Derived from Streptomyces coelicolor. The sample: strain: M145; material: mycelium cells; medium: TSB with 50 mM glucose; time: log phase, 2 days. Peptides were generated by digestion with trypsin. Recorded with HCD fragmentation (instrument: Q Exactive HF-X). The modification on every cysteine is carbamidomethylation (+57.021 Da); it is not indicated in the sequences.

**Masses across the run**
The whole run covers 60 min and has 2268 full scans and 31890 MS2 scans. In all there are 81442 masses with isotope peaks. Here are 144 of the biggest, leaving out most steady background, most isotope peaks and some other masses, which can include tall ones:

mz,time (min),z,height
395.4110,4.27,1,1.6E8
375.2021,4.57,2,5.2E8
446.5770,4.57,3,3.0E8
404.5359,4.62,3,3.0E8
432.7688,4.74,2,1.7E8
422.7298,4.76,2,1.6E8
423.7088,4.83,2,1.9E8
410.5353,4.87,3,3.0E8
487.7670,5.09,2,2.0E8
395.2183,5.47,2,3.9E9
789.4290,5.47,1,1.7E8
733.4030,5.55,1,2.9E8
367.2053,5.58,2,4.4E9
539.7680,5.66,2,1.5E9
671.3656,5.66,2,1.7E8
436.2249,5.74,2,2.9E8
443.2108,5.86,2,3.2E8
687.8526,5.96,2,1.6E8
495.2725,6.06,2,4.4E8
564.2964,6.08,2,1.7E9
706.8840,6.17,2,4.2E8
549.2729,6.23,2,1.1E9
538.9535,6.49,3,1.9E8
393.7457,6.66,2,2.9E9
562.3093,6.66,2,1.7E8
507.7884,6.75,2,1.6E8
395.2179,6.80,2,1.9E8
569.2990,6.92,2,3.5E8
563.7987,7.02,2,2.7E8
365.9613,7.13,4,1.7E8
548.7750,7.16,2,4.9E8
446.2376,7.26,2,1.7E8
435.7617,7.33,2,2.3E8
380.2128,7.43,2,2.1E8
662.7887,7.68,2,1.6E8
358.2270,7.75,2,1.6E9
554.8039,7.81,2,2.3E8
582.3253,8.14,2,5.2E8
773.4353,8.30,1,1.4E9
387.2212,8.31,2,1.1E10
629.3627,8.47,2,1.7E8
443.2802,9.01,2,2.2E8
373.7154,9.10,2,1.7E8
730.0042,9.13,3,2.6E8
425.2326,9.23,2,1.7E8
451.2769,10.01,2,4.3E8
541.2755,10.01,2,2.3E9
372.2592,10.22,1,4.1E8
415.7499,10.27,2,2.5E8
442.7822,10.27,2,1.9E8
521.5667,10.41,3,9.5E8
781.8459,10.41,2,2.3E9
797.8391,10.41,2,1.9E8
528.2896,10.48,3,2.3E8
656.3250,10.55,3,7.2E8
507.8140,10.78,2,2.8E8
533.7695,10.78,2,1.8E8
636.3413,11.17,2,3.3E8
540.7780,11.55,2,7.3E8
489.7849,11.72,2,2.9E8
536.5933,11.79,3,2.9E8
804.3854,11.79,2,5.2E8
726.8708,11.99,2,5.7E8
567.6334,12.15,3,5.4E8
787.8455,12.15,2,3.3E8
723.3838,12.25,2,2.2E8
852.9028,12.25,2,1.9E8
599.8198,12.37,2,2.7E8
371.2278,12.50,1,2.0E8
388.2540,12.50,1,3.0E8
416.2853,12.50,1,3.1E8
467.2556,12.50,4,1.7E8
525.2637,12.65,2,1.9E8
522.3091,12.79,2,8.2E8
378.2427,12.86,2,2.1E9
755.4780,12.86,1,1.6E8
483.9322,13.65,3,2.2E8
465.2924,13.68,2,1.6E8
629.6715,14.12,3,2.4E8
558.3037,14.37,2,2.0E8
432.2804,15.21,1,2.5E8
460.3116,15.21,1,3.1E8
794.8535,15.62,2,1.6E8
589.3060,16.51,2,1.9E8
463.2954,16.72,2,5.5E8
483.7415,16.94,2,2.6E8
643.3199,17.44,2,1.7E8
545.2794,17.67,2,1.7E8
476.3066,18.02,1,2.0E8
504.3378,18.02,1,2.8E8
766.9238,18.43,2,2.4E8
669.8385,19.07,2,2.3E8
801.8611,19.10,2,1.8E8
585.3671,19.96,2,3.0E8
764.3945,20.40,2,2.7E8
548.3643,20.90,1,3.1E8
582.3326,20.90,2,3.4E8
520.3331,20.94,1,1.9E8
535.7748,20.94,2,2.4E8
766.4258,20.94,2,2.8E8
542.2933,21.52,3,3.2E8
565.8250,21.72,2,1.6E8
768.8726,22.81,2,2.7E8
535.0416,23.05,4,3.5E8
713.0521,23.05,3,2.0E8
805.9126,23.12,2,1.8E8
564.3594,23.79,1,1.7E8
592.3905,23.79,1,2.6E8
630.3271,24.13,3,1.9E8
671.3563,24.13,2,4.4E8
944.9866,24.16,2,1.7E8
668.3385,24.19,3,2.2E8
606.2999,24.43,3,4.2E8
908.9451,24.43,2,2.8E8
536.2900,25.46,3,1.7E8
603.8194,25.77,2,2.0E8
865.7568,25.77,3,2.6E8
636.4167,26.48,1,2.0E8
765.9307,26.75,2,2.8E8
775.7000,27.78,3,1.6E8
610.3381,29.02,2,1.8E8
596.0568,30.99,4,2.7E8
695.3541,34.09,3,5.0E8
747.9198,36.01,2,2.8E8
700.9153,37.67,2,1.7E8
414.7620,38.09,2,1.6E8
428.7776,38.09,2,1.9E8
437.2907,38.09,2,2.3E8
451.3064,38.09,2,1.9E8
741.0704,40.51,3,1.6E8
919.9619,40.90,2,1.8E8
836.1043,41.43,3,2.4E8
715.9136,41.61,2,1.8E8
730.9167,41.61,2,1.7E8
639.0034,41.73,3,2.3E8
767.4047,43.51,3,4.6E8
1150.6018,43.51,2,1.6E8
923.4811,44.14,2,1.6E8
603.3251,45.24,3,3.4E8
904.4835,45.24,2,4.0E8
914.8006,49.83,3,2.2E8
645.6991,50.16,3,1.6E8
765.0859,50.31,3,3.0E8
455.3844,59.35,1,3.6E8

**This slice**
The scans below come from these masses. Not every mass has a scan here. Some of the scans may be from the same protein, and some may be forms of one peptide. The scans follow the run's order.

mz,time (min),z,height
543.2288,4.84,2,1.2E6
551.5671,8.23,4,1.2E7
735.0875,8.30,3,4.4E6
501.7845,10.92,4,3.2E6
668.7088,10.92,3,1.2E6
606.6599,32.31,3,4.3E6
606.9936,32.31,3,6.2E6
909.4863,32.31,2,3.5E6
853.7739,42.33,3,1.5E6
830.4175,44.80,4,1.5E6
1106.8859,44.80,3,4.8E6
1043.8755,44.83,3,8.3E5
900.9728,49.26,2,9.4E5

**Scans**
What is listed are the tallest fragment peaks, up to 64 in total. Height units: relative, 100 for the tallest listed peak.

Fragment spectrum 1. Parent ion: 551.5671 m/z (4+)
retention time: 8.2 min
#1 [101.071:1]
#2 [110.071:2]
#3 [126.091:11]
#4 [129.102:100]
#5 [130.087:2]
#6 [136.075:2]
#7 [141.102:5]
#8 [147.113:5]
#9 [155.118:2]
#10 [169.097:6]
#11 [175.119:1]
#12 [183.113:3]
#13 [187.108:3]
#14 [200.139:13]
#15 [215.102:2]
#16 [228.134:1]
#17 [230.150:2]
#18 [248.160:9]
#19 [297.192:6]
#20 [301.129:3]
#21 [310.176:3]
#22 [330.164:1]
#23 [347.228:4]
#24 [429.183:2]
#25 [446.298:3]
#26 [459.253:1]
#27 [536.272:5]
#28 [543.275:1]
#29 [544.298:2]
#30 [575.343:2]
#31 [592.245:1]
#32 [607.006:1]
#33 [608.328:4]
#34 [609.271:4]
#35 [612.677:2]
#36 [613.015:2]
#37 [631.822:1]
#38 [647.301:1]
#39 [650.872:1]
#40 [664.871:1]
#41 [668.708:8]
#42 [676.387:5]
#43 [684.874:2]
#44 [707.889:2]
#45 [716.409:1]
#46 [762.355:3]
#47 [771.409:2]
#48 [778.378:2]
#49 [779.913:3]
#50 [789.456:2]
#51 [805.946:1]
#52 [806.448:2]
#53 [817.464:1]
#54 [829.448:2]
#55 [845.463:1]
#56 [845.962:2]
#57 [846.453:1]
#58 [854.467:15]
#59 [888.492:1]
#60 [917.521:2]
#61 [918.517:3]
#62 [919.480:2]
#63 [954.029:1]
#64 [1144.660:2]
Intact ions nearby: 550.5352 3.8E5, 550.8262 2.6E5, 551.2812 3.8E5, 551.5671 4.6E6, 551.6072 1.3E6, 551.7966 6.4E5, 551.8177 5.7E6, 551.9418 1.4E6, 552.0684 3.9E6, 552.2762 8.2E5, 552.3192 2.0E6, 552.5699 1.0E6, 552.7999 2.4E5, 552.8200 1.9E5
Ions assigned: 147.113 = y1; 248.160 = y2; 347.228 = y3; 446.298 = y4; 575.343 = y5; 676.387 = y6; 917.521 = y8; 1144.660 = y10; 684.874 = y12^2; 805.946 = y14^2; 854.467 = y15^2; 918.517 = y16^2; 612.677 = y16^3; 954.029 = y17^2; 668.708 = y18^3; 200.139 = b2; 297.192 = b3; 707.889 = b13^2; 129.102 = y1-18; 130.087 = y1-17; 230.150 = y2-18; 845.463 = y15-18^2; 845.962 = y15-17^2; 183.113 = b2-17; 806.448 = b15-17^2; 330.164 = int LES; 101.071 = immonium Q; 110.071 = immonium H; 126.091 = immonium K(ac)-17; 613.015 = y16^3 M+1
Sequence: AKPAKPLESHGK[Acetyl]QITEVVTK (confidence 99%)

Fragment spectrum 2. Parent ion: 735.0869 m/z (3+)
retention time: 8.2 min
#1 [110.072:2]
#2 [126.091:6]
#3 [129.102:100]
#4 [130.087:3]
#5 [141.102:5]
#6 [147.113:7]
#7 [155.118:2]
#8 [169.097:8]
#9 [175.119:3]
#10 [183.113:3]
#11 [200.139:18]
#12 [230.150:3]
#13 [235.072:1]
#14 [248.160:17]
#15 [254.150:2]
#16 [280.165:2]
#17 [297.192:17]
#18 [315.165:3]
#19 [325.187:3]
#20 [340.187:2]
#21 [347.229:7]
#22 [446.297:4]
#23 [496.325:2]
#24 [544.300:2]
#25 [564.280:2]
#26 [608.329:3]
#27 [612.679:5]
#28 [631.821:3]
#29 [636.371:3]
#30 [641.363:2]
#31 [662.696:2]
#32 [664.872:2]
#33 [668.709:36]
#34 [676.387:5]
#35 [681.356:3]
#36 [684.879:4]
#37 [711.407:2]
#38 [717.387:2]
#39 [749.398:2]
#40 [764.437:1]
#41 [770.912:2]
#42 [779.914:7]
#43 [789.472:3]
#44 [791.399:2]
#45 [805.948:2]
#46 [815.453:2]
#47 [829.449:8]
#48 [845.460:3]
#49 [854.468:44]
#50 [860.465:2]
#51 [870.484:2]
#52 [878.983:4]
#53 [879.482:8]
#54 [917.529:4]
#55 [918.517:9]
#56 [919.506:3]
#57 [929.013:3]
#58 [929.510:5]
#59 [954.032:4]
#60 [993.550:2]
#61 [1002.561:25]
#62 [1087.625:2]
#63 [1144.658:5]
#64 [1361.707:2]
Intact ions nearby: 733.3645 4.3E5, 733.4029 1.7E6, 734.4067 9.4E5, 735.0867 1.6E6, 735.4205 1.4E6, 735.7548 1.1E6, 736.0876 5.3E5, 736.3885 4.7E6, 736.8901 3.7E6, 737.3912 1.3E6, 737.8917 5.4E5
Same neutral mass as scan 1, at another charge and at about the same time. The peaks in common include scan 1's y8, y10, y12^2, y14^2, y15^2, y16^2, y17^2 and y18^3.
Ions assigned: 147.113 = y1; 248.160 = y2; 347.229 = y3; 446.297 = y4; 676.387 = y6; 789.472 = y7; 917.529 = y8; 1144.658 = y10; 641.363 = y11^2; 684.879 = y12^2; 749.398 = y13^2; 805.948 = y14^2; 854.468 = y15^2; 918.517 = y16^2; 954.032 = y17^2; 1002.561 = y18^2; 668.709 = y18^3; 711.407 = y19^3; 200.139 = b2; 297.192 = b3; 496.325 = b5; 764.437 = b14^2; 879.482 = b16^2; 929.013 = b17^2; 129.102 = y1-18; 130.087 = y1-17; 230.150 = y2-18; 845.460 = y15-18^2; 993.550 = y18-18^2; 183.113 = b2-17; 280.165 = b3-17; 141.102 = int PA-28; 169.097 = int PA; 340.187 = int PLE; 564.280 = int PLESH; 636.371 = int PAKPLE; 110.072 = immonium H; 126.091 = immonium K(ac)-17; 929.510 = b17^2 M+1
Sequence: AKPAKPLESHGK[Acetyl]QITEVVTK (confidence 99%)

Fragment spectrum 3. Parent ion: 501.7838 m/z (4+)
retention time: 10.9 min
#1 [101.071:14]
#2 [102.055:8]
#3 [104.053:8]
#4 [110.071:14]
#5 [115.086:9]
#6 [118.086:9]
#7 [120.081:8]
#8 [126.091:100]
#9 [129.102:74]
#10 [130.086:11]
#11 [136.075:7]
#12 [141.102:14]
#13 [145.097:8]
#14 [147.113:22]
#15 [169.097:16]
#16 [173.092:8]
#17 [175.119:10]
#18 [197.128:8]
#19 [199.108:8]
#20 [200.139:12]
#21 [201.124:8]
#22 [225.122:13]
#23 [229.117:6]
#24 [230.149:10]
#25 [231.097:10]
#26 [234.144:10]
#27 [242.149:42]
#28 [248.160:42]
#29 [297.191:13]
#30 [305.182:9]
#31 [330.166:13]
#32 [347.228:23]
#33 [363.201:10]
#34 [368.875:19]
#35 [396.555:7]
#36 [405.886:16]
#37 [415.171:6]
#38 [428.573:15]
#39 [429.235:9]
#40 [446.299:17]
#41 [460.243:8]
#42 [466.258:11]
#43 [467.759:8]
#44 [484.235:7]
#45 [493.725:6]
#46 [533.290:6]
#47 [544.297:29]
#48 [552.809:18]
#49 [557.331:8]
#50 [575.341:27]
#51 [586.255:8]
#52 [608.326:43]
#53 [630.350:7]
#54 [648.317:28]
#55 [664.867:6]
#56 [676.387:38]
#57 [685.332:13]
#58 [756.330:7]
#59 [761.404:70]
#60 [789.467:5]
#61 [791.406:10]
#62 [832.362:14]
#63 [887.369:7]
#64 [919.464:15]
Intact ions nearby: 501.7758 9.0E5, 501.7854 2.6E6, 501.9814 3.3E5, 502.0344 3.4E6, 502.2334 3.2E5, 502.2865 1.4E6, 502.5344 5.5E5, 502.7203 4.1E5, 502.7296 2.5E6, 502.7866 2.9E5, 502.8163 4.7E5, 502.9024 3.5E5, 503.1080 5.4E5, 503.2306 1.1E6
Relative to scan 2, this peptide measures about 199.13 Da lighter. Recurring here: scan 2's y1, y2, y3, y4, y6 and y7. Shifted by that mass, divided by the ion's charge: that scan's b5 to 297.191 (b3 here), b14^2 to 664.867 (b12^2 here).
Ions assigned: 147.113 = y1; 248.160 = y2; 347.228 = y3; 446.299 = y4; 575.341 = y5; 676.387 = y6; 789.467 = y7; 169.097 = b2; 297.191 = b3; 544.297 = b10^2; 363.201 = b10^3; 608.326 = b11^2; 405.886 = b11^3; 664.867 = b12^2; 129.102 = y1-18; 130.086 = y1-17; 230.149 = y2-18; 557.331 = y5-18; 141.102 = a2; 330.166 = int LES; 429.235 = int TEVV; 101.071 = immonium Q; 102.055 = immonium E; 110.071 = immonium H; 126.091 = immonium K(ac)-17
Sequence: PAKPLESHGK[Acetyl]QITEVVTK (confidence 95%)

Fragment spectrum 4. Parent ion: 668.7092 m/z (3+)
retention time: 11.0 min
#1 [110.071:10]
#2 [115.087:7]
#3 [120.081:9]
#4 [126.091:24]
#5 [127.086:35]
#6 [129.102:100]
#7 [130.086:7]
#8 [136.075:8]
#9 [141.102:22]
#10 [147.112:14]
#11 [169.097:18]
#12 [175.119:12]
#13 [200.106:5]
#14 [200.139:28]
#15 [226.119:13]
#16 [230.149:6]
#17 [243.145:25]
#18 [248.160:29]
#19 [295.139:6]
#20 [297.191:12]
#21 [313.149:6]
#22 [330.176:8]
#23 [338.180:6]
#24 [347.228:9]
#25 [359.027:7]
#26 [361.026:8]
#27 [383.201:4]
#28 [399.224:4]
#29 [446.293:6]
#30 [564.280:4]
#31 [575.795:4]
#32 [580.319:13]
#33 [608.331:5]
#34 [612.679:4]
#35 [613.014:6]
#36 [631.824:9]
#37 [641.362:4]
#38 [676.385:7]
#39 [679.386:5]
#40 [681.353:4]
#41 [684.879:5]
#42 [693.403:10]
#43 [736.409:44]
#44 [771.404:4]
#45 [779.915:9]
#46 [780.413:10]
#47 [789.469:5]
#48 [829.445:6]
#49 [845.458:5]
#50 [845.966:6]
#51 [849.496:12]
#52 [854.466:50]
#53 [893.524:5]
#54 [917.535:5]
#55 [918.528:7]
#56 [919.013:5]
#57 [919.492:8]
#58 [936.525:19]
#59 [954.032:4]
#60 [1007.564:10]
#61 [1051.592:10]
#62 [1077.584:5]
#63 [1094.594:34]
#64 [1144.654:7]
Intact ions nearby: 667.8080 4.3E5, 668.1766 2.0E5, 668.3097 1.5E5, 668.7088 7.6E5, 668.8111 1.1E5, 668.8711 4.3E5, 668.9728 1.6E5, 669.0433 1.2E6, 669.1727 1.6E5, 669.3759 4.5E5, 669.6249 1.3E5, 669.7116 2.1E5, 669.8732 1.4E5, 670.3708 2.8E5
Same neutral mass as scan 3, at another charge and at about the same time. The peaks in common include scan 3's b3, b11^2, y1, y2, y3, y4, y6 and y7.
Ions assigned: 147.112 = y1; 248.160 = y2; 347.228 = y3; 446.293 = y4; 676.385 = y6; 789.469 = y7; 917.535 = y8; 1144.654 = y10; 641.362 = y11^2; 684.879 = y12^2; 854.466 = y15^2; 612.679 = y16^3; 954.032 = y17^2; 169.097 = b2; 297.191 = b3; 608.331 = b11^2; 779.915 = b14^2; 829.445 = b15^2; 129.102 = y1-18; 130.086 = y1-17; 230.149 = y2-18; 845.458 = y15-18^2; 771.404 = b14-17^2; 141.102 = a2; 564.280 = int PLESH; 110.071 = immonium H; 126.091 = immonium K(ac)-17; 613.014 = y16^3 M+1; 780.413 = b14^2 M+1; 845.966 = y15-18^2 M+1
Sequence: PAKPLESHGK[Acetyl]QITEVVTK (confidence 99%)

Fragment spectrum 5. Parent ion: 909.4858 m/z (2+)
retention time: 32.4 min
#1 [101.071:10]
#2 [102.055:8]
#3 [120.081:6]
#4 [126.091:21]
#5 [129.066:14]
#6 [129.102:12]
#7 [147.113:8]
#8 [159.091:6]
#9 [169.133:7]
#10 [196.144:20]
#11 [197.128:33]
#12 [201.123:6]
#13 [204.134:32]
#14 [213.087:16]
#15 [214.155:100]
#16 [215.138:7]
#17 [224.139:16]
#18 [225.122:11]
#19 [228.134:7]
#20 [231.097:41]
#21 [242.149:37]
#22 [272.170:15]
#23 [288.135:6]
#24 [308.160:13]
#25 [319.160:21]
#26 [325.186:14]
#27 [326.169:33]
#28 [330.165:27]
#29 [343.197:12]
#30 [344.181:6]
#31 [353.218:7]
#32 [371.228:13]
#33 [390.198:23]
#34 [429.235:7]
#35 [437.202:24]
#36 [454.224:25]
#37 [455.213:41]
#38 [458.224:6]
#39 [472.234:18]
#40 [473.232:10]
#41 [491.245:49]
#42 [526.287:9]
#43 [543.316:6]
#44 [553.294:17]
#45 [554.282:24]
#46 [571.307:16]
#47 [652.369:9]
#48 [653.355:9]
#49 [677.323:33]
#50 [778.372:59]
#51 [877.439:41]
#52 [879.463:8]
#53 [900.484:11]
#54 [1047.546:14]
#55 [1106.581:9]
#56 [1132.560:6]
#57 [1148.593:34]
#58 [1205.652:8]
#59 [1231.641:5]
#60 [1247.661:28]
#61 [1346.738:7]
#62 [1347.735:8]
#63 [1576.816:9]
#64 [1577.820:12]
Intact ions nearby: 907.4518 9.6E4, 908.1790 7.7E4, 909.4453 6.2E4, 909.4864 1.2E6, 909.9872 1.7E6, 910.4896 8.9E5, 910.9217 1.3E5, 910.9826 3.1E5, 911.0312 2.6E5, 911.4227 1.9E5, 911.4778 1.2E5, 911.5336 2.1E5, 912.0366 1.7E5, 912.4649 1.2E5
Ions assigned: 147.113 = y1; 204.134 = y2; 319.160 = y3; 390.198 = y4; 491.245 = y5; 677.323 = y6; 778.372 = y7; 877.439 = y8; 1047.546 = y9; 1148.593 = y10; 1247.661 = y11; 1346.738 = y12; 1576.816 = y14; 242.149 = b2; 343.197 = b3; 472.234 = b4; 571.307 = b5; 129.102 = y1-18; 473.232 = y5-18; 224.139 = b2-18; 225.122 = b2-17; 325.186 = b3-18; 326.169 = b3-17; 454.224 = b4-18; 455.213 = b4-17; 553.294 = b5-18; 554.282 = b5-17; 652.369 = b6-18; 653.355 = b6-17; 101.071 = a1; 214.155 = a2; 543.316 = a5; 900.484 = prec-18^2; 197.128 = int IT-18; 201.123 = int VT; 213.087 = int TE-18; 215.138 = int IT; 231.097 = int TE; 288.135 = int TW; 330.165 = int TEV; 344.181 = int ITE; 353.218 = int VTK[Acetyl]-18; 371.228 = int VTK[Acetyl]; 429.235 = int TEVV; 102.055 = immonium E; 126.091 = immonium K(ac)-17; 159.091 = immonium W; 1347.735 = y12 M+1; 1577.820 = y14 M+1
Sequence: QITEVVTK[Acetyl]VTWTADGK (confidence 99%)

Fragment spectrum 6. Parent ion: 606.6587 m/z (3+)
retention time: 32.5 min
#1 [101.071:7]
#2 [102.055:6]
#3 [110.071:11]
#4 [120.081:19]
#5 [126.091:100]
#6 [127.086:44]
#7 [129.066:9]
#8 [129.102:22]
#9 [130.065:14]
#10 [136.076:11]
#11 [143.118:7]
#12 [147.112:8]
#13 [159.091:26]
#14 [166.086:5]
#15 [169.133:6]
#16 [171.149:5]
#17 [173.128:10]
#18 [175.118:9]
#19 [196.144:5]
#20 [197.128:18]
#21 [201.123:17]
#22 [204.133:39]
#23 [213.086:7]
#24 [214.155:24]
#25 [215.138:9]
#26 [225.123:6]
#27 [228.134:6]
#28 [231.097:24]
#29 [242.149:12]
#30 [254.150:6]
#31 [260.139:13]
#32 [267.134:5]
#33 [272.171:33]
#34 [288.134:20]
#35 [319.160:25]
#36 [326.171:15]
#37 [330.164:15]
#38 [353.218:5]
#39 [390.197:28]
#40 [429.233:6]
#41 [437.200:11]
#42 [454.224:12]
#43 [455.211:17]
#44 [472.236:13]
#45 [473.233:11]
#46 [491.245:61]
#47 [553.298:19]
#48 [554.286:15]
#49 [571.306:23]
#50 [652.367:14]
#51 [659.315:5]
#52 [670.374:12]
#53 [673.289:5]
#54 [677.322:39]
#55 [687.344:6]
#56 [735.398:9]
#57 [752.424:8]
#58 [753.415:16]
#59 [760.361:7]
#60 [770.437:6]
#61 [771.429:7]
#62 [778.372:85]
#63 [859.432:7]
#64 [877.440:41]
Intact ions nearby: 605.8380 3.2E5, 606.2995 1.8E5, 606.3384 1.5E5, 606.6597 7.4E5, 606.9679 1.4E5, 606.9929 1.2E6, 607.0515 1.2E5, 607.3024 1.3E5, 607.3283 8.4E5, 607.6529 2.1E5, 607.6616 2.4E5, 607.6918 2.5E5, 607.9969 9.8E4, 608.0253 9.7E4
Same neutral mass as scan 5, at another charge and at about the same time. The peaks in common include that scan's y1, y2, y3, y4, y5, y6, y7 and y8.
Ions assigned: 147.112 = y1; 204.133 = y2; 319.160 = y3; 390.197 = y4; 491.245 = y5; 677.322 = y6; 778.372 = y7; 877.440 = y8; 242.149 = b2; 472.236 = b4; 571.306 = b5; 670.374 = b6; 771.429 = b7; 129.102 = y1-18; 473.233 = y5-18; 659.315 = y6-18; 760.361 = y7-18; 859.432 = y8-18; 225.123 = b2-17; 326.171 = b3-17; 454.224 = b4-18; 455.211 = b4-17; 553.298 = b5-18; 652.367 = b6-18; 753.415 = b7-18; 101.071 = a1; 214.155 = a2; 173.128 = int VT-28; 197.128 = int IT-18; 201.123 = int VT; 213.086 = int TE-18; 215.138 = int IT; 231.097 = int TE; 260.139 = int TW-28; 288.134 = int TW; 330.164 = int TEV; 429.233 = int TEVV; 102.055 = immonium E; 126.091 = immonium K(ac)-17; 143.118 = immonium K(ac); 159.091 = immonium W
Sequence: QITEVVTK[Acetyl]VTWTADGK (confidence 99%)

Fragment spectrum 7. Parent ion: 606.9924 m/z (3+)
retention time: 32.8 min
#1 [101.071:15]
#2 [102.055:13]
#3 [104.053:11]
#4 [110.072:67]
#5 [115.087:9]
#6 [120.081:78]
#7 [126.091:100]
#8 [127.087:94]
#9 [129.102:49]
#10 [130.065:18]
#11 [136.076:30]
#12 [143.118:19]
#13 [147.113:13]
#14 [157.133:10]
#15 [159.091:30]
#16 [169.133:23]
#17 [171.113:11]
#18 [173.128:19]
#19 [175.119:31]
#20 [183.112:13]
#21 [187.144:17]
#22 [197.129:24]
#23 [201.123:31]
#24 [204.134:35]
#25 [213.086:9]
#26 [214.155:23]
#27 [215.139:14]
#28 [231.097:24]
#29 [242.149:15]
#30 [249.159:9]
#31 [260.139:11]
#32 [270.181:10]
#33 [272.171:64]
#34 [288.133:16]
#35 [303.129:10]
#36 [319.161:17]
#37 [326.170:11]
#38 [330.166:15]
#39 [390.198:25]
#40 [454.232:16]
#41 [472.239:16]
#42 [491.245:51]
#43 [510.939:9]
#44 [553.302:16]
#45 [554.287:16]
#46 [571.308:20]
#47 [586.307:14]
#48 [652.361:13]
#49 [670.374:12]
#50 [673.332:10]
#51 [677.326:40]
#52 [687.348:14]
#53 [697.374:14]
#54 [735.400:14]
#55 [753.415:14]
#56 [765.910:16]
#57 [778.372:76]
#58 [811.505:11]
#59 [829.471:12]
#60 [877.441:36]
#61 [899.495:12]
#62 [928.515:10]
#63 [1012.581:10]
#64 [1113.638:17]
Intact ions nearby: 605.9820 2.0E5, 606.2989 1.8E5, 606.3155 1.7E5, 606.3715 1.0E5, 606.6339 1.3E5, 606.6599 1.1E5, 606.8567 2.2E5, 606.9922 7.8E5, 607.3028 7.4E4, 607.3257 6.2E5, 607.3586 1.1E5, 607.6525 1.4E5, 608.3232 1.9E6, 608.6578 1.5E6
Ions assigned: 147.113 = y1; 204.134 = y2; 319.161 = y3; 390.198 = y4; 491.245 = y5; 677.326 = y6; 778.372 = y7; 877.441 = y8; 242.149 = b2; 472.239 = b4; 571.308 = b5; 670.374 = b6; 129.102 = y1-18; 326.170 = b3-17; 454.232 = b4-18; 553.302 = b5-18; 652.361 = b6-18; 753.415 = b7-18; 101.071 = a1; 214.155 = a2; 330.166 = int TEV; 102.055 = immonium E; 126.091 = immonium K(ac)-17; 143.118 = immonium K(ac); 159.091 = immonium W
Sequence: QITEVVTK[Acetyl]VTWTADGK isolated at M+1 (confidence 99%)

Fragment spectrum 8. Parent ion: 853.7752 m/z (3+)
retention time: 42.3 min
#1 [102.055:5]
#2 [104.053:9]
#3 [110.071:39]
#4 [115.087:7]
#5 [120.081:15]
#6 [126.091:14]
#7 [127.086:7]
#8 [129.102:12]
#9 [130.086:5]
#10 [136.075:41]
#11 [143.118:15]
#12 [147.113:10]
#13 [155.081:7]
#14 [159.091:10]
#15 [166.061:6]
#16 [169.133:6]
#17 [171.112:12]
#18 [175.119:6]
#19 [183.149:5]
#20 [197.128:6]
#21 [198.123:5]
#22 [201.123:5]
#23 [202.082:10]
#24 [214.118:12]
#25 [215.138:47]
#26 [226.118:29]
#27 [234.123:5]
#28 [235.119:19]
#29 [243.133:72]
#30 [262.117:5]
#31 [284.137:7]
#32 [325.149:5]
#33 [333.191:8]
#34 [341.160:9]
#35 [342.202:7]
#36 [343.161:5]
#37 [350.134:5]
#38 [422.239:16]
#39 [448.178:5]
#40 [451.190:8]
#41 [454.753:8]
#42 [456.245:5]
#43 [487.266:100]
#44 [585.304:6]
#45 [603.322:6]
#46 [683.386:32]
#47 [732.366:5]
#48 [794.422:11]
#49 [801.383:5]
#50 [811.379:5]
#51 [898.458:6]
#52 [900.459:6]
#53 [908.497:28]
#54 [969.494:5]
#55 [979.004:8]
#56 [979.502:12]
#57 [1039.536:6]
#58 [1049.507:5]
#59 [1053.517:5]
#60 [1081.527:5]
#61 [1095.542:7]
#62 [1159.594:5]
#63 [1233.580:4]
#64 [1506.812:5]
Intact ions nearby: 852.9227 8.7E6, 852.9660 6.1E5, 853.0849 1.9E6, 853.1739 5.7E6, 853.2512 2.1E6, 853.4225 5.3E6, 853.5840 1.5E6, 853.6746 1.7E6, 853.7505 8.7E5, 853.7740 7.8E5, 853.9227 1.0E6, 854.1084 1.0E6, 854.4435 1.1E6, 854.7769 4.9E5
Ions assigned: 147.113 = y1; 333.191 = y2; 487.266 = y4; 683.386 = y6; 908.497 = y8; 454.753 = y8^2; 1039.536 = y9; 1506.812 = y14; 979.004 = y18^2; 243.133 = b2; 342.202 = b3; 456.245 = b4; 129.102 = y1-18; 130.086 = y1-17; 794.422 = y7-17; 585.304 = b5-18; 215.138 = a2; 127.086 = int PG-28; 155.081 = int PG; 169.133 = int PV-28; 197.128 = int PV; 198.123 = int PQ-28; 214.118 = int VN; 226.118 = int PQ; 234.123 = int NF-28; 235.119 = int HP; 262.117 = int NF; 325.149 = int EVN-18; 341.160 = int PGW; 343.161 = int EVN; 422.239 = int PQPV; 451.190 = int PTDH; 102.055 = immonium E; 104.053 = immonium M; 110.071 = immonium H; 120.081 = immonium F; 159.091 = immonium W; 979.502 = y18^2 M+1
Sequence: LEVNFPTDHPLASVMPQPVPGWK (confidence 99%)

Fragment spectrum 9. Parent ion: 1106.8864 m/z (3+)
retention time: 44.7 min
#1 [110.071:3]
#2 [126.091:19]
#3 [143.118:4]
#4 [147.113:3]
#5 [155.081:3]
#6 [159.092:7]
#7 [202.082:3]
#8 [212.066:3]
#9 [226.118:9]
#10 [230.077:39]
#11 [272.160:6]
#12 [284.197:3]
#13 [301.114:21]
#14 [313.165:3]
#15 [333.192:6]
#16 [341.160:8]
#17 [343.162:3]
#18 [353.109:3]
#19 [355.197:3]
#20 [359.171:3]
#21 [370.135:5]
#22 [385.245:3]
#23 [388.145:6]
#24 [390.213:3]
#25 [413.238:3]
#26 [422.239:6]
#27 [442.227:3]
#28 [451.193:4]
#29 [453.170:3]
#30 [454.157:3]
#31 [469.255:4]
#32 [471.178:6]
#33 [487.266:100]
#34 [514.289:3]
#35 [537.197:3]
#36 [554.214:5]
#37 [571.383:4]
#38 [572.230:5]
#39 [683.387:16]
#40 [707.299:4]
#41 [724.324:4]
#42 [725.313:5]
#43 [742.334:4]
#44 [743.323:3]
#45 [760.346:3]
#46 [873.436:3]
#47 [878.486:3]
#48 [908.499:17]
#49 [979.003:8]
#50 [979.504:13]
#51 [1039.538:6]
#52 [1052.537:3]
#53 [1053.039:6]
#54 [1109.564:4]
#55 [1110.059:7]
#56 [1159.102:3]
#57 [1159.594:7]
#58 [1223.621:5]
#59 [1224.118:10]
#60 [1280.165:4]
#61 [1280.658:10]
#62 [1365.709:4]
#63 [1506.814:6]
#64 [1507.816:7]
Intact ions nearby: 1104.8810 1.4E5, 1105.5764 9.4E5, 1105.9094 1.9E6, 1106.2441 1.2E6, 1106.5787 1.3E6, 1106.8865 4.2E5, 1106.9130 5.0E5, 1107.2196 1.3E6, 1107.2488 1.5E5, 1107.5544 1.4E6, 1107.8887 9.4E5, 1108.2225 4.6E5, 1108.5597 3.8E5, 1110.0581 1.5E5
Compared with scan 8, the neutral mass is about 759.33 Da heavier. Recurring here: scan 8's y1, y2, y4, y6, y8, y9, y14 and y18^2.
Ions assigned: 147.113 = y1; 333.192 = y2; 390.213 = y3; 487.266 = y4; 683.387 = y6; 908.499 = y8; 1039.538 = y9; 1506.814 = y14; 979.003 = y18^2; 1052.537 = y19^2; 1109.564 = y20^2; 1159.102 = y21^2; 1223.621 = y22^2; 1280.165 = y23^2; 230.077 = b2; 301.114 = b3; 388.145 = b4; 760.346 = b7; 873.436 = b8; 469.255 = y4-18; 212.066 = b2-18; 370.135 = b4-18; 471.178 = b5-18; 572.230 = b6-18; 742.334 = b7-18; 743.323 = b7-17; 202.082 = a2; 155.081 = int PG; 226.118 = int PQ; 272.160 = int TK[Acetyl]; 284.197 = int K[Acetyl]L; 341.160 = int PGW; 343.162 = int EVN; 359.171 = int NFP; 385.245 = int TK[Acetyl]L; 413.238 = int K[Acetyl]LE; 422.239 = int PQPV; 451.193 = int PTDH; 514.289 = int TK[Acetyl]LE; 110.071 = immonium H; 126.091 = immonium K(ac)-17; 143.118 = immonium K(ac); 159.092 = immonium W; 979.504 = y18^2 M+1; 1053.039 = y19^2 M+1; 1110.059 = y20^2 M+1; 1159.594 = y21^2 M+1; 1224.118 = y22^2 M+1; 1280.658 = y23^2 M+1; 1507.816 = y14 M+1
Sequence: DNASTTK[Acetyl]LEVNFPTDHPLASVMPQPVPGWK (confidence 99%)

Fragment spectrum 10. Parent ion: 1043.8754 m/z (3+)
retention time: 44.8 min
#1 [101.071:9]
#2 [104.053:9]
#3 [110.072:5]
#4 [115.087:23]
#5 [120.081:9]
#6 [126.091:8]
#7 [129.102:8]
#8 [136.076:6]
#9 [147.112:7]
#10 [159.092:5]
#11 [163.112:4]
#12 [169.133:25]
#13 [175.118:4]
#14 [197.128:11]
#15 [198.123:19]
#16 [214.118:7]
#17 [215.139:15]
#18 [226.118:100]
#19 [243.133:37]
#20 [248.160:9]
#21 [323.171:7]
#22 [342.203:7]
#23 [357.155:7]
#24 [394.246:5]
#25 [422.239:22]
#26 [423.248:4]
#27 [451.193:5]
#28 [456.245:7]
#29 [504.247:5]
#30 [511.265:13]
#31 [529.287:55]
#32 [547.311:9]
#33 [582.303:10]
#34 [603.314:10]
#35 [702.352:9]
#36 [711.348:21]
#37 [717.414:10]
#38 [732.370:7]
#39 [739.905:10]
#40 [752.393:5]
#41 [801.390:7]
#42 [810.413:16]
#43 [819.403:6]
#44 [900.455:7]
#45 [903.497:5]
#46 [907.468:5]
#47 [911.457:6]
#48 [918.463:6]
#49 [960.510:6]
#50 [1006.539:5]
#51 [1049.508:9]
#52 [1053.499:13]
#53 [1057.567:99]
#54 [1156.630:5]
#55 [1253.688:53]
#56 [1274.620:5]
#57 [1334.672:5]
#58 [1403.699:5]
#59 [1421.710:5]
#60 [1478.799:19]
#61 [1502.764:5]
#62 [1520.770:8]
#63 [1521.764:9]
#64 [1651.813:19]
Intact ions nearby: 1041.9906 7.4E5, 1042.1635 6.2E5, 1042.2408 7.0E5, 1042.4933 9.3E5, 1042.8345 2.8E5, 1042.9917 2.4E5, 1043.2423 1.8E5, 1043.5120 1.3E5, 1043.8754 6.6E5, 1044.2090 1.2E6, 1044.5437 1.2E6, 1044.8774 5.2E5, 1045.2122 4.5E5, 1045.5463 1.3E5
Against scan 8, this peptide measures about 570.30 Da heavier. The peaks in common include scan 8's b2, b3, b4 and y1. Moved by the same mass, divided by the ion's charge: that scan's y2 to 903.497 (y7 here), y4 to 1057.567 (y9 here), y6 to 1253.688 (y11 here), y8 to 1478.799 (y13 here), y8^2 to 739.905 (y13^2 here).
Ions assigned: 147.112 = y1; 248.160 = y2; 547.311 = y5; 717.414 = y6; 903.497 = y7; 960.510 = y8; 1057.567 = y9; 529.287 = y9^2; 1156.630 = y10; 1253.688 = y11; 1478.799 = y13; 739.905 = y13^2; 243.133 = b2; 342.203 = b3; 456.245 = b4; 603.314 = b5; 1053.499 = b9; 1334.672 = b12; 1421.710 = b13; 711.348 = b13^2; 1520.770 = b14; 1651.813 = b15; 129.102 = y1-18; 1403.699 = b13-18; 702.352 = b13-18^2; 1502.764 = b14-18; 215.139 = a2; 169.133 = int PV-28; 197.128 = int PV; 198.123 = int PQ-28; 214.118 = int VN; 226.118 = int PQ; 323.171 = int PQP; 422.239 = int PQPV; 451.193 = int PTDH; 511.265 = int PGWK[Acetyl]; 582.303 = int PGWK[Acetyl]A; 101.071 = immonium Q; 104.053 = immonium M; 110.072 = immonium H; 120.081 = immonium F; 126.091 = immonium K(ac)-17; 159.092 = immonium W; 1521.764 = b14 M+1
Sequence: LEVNFPTDHPLASVMPQPVPGWK[Acetyl]AEVTK (confidence 99%)

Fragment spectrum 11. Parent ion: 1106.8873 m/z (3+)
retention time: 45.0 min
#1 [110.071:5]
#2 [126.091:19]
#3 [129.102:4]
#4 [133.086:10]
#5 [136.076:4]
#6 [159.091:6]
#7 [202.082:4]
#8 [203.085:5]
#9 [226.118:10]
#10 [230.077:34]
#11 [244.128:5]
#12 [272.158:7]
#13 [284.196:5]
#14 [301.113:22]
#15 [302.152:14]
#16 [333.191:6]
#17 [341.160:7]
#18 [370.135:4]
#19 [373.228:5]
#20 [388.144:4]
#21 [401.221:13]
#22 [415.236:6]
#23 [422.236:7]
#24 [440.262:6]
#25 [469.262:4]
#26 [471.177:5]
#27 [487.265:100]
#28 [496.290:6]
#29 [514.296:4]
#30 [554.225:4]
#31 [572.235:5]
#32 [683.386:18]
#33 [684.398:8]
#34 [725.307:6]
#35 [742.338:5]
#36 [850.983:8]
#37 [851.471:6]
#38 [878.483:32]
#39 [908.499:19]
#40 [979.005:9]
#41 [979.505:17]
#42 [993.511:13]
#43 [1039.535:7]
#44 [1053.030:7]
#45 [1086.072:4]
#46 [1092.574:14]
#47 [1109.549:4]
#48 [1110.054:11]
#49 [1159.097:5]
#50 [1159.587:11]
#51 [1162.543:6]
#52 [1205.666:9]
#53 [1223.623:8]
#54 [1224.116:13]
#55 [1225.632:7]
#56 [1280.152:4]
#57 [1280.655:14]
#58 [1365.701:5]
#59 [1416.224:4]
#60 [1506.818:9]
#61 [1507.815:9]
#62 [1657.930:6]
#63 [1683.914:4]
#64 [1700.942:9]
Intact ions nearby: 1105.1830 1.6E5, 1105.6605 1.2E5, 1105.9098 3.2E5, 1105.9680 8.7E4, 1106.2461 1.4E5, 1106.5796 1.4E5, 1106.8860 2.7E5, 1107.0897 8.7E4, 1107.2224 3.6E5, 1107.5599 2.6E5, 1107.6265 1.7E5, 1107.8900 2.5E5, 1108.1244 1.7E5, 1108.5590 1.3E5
The same precursor as scan 9 and at about the same time. Shared peaks include scan 9's y8, y9, y14, y18^2, y20^2, y21^2, y22^2 and y23^2.
Ions assigned: 333.191 = y2; 487.265 = y4; 683.386 = y6; 908.499 = y8; 1039.535 = y9; 1225.632 = y11; 1506.818 = y14; 979.005 = y18^2; 1109.549 = y20^2; 1159.097 = y21^2; 1223.623 = y22^2; 1280.152 = y23^2; 230.077 = b2; 301.113 = b3; 388.144 = b4; 129.102 = y1-18; 370.135 = b4-18; 471.177 = b5-18; 572.235 = b6-18; 742.338 = b7-18; 202.082 = a2; 226.118 = int PQ; 272.158 = int TK[Acetyl]; 284.196 = int K[Acetyl]L; 341.160 = int PGW; 422.236 = int PQPV; 110.071 = immonium H; 126.091 = immonium K(ac)-17; 159.091 = immonium W; 979.505 = y18^2 M+1; 1110.054 = y20^2 M+1; 1224.116 = y22^2 M+1; 1507.815 = y14 M+1
Sequence: DNASTTK[Acetyl]LEVNFPTDHPLASVMPQPVPGWK (confidence 99%)

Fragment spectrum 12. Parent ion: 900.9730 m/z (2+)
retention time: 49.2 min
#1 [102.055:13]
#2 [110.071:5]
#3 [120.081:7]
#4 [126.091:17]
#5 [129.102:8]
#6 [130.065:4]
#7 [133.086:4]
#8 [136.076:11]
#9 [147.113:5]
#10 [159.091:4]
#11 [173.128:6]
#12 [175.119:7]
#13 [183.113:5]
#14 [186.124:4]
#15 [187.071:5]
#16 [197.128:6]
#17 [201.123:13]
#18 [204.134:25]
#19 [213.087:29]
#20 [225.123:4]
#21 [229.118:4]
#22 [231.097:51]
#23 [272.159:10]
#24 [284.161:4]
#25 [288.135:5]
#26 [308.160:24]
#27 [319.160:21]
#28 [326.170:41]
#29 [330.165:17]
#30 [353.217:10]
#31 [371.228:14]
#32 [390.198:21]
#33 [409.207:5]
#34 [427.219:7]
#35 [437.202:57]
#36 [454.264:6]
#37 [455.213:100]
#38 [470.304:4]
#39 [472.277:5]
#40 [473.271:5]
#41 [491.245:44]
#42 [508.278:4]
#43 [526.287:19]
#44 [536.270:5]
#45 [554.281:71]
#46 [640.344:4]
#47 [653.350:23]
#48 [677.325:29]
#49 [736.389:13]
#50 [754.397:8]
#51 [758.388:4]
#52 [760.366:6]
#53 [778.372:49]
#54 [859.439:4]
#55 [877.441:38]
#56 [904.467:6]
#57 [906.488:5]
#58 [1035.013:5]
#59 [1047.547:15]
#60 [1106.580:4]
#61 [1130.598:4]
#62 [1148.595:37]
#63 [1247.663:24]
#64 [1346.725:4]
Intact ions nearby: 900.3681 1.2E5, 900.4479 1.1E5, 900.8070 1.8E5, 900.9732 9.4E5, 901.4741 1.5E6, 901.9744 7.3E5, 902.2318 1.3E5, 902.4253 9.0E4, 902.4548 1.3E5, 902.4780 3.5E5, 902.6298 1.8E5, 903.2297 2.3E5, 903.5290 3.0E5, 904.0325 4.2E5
Relative to scan 6, this peptide measures about 17.02 Da lighter. Recurring here: scan 6's y1, y2, y3, y4, y5, y6, y7 and y8. Moved by the same mass: scan 6's b2 to 225.123, b4 to 455.213, b5 to 554.281, b6 to 653.350, b7 to 754.397.
Ions assigned: 147.113 = y1; 204.134 = y2; 319.160 = y3; 390.198 = y4; 491.245 = y5; 677.325 = y6; 778.372 = y7; 877.441 = y8; 1047.547 = y9; 1148.595 = y10; 1247.663 = y11; 1346.725 = y12; 225.123 = b2; 326.170 = b3; 455.213 = b4; 554.281 = b5; 653.350 = b6; 754.397 = b7; 129.102 = y1-18; 186.124 = y2-18; 760.366 = y7-18; 308.160 = b3-18; 437.202 = b4-18; 536.270 = b5-18; 736.389 = b7-18; 906.488 = b8-18; 197.128 = a2; 427.219 = a4; 526.287 = a5; 173.128 = int VT-28; 183.113 = int VT-18; 187.071 = int AD; 201.123 = int VT; 213.087 = int TE-18; 229.118 = int EV; 231.097 = int TE; 272.159 = int TK[Acetyl]; 288.135 = int TW; 330.165 = int TEV; 353.217 = int VTK[Acetyl]-18; 371.228 = int VTK[Acetyl]; 472.277 = int TK[Acetyl]VT; 102.055 = immonium E; 126.091 = immonium K(ac)-17; 159.091 = immonium W
Sequence: [Gln->pyro-Glu]-QITEVVTK[Acetyl]VTWTADGK (confidence 99%)

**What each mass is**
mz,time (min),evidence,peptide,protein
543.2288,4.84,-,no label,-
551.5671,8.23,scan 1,AKPAKPLESHGK[Acetyl]QITEVVTK,Conserved hypothetical membrane protein (Q93J39)
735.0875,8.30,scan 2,AKPAKPLESHGK[Acetyl]QITEVVTK,Conserved hypothetical membrane protein (Q93J39)
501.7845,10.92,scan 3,PAKPLESHGK[Acetyl]QITEVVTK,Conserved hypothetical membrane protein (Q93J39)
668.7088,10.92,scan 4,PAKPLESHGK[Acetyl]QITEVVTK,Conserved hypothetical membrane protein (Q93J39)
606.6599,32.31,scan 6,QITEVVTK[Acetyl]VTWTADGK,Conserved hypothetical membrane protein (Q93J39)
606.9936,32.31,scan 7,QITEVVTK[Acetyl]VTWTADGK isolated at M+1,Conserved hypothetical membrane protein (Q93J39)
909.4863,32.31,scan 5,QITEVVTK[Acetyl]VTWTADGK,Conserved hypothetical membrane protein (Q93J39)
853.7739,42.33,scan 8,LEVNFPTDHPLASVMPQPVPGWK,Conserved hypothetical membrane protein (Q93J39)
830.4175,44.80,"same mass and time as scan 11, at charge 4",DNASTTK[Acetyl]LEVNFPTDHPLASVMPQPVPGWK,Conserved hypothetical membrane protein (Q93J39)
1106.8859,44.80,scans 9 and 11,DNASTTK[Acetyl]LEVNFPTDHPLASVMPQPVPGWK,Conserved hypothetical membrane protein (Q93J39)
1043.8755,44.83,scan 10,LEVNFPTDHPLASVMPQPVPGWK[Acetyl]AEVTK,Conserved hypothetical membrane protein (Q93J39)
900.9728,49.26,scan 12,[Gln->pyro-Glu]-QITEVVTK[Acetyl]VTWTADGK,Conserved hypothetical membrane protein (Q93J39)

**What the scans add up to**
- Scans 1, 2, 3, 4, 5, 6, 7, 8, 9, 10, 11 and 12: 6 peptides of Conserved hypothetical membrane protein (SCO3967, Q93J39). These scans cover residues 53-115 of its 253 residues.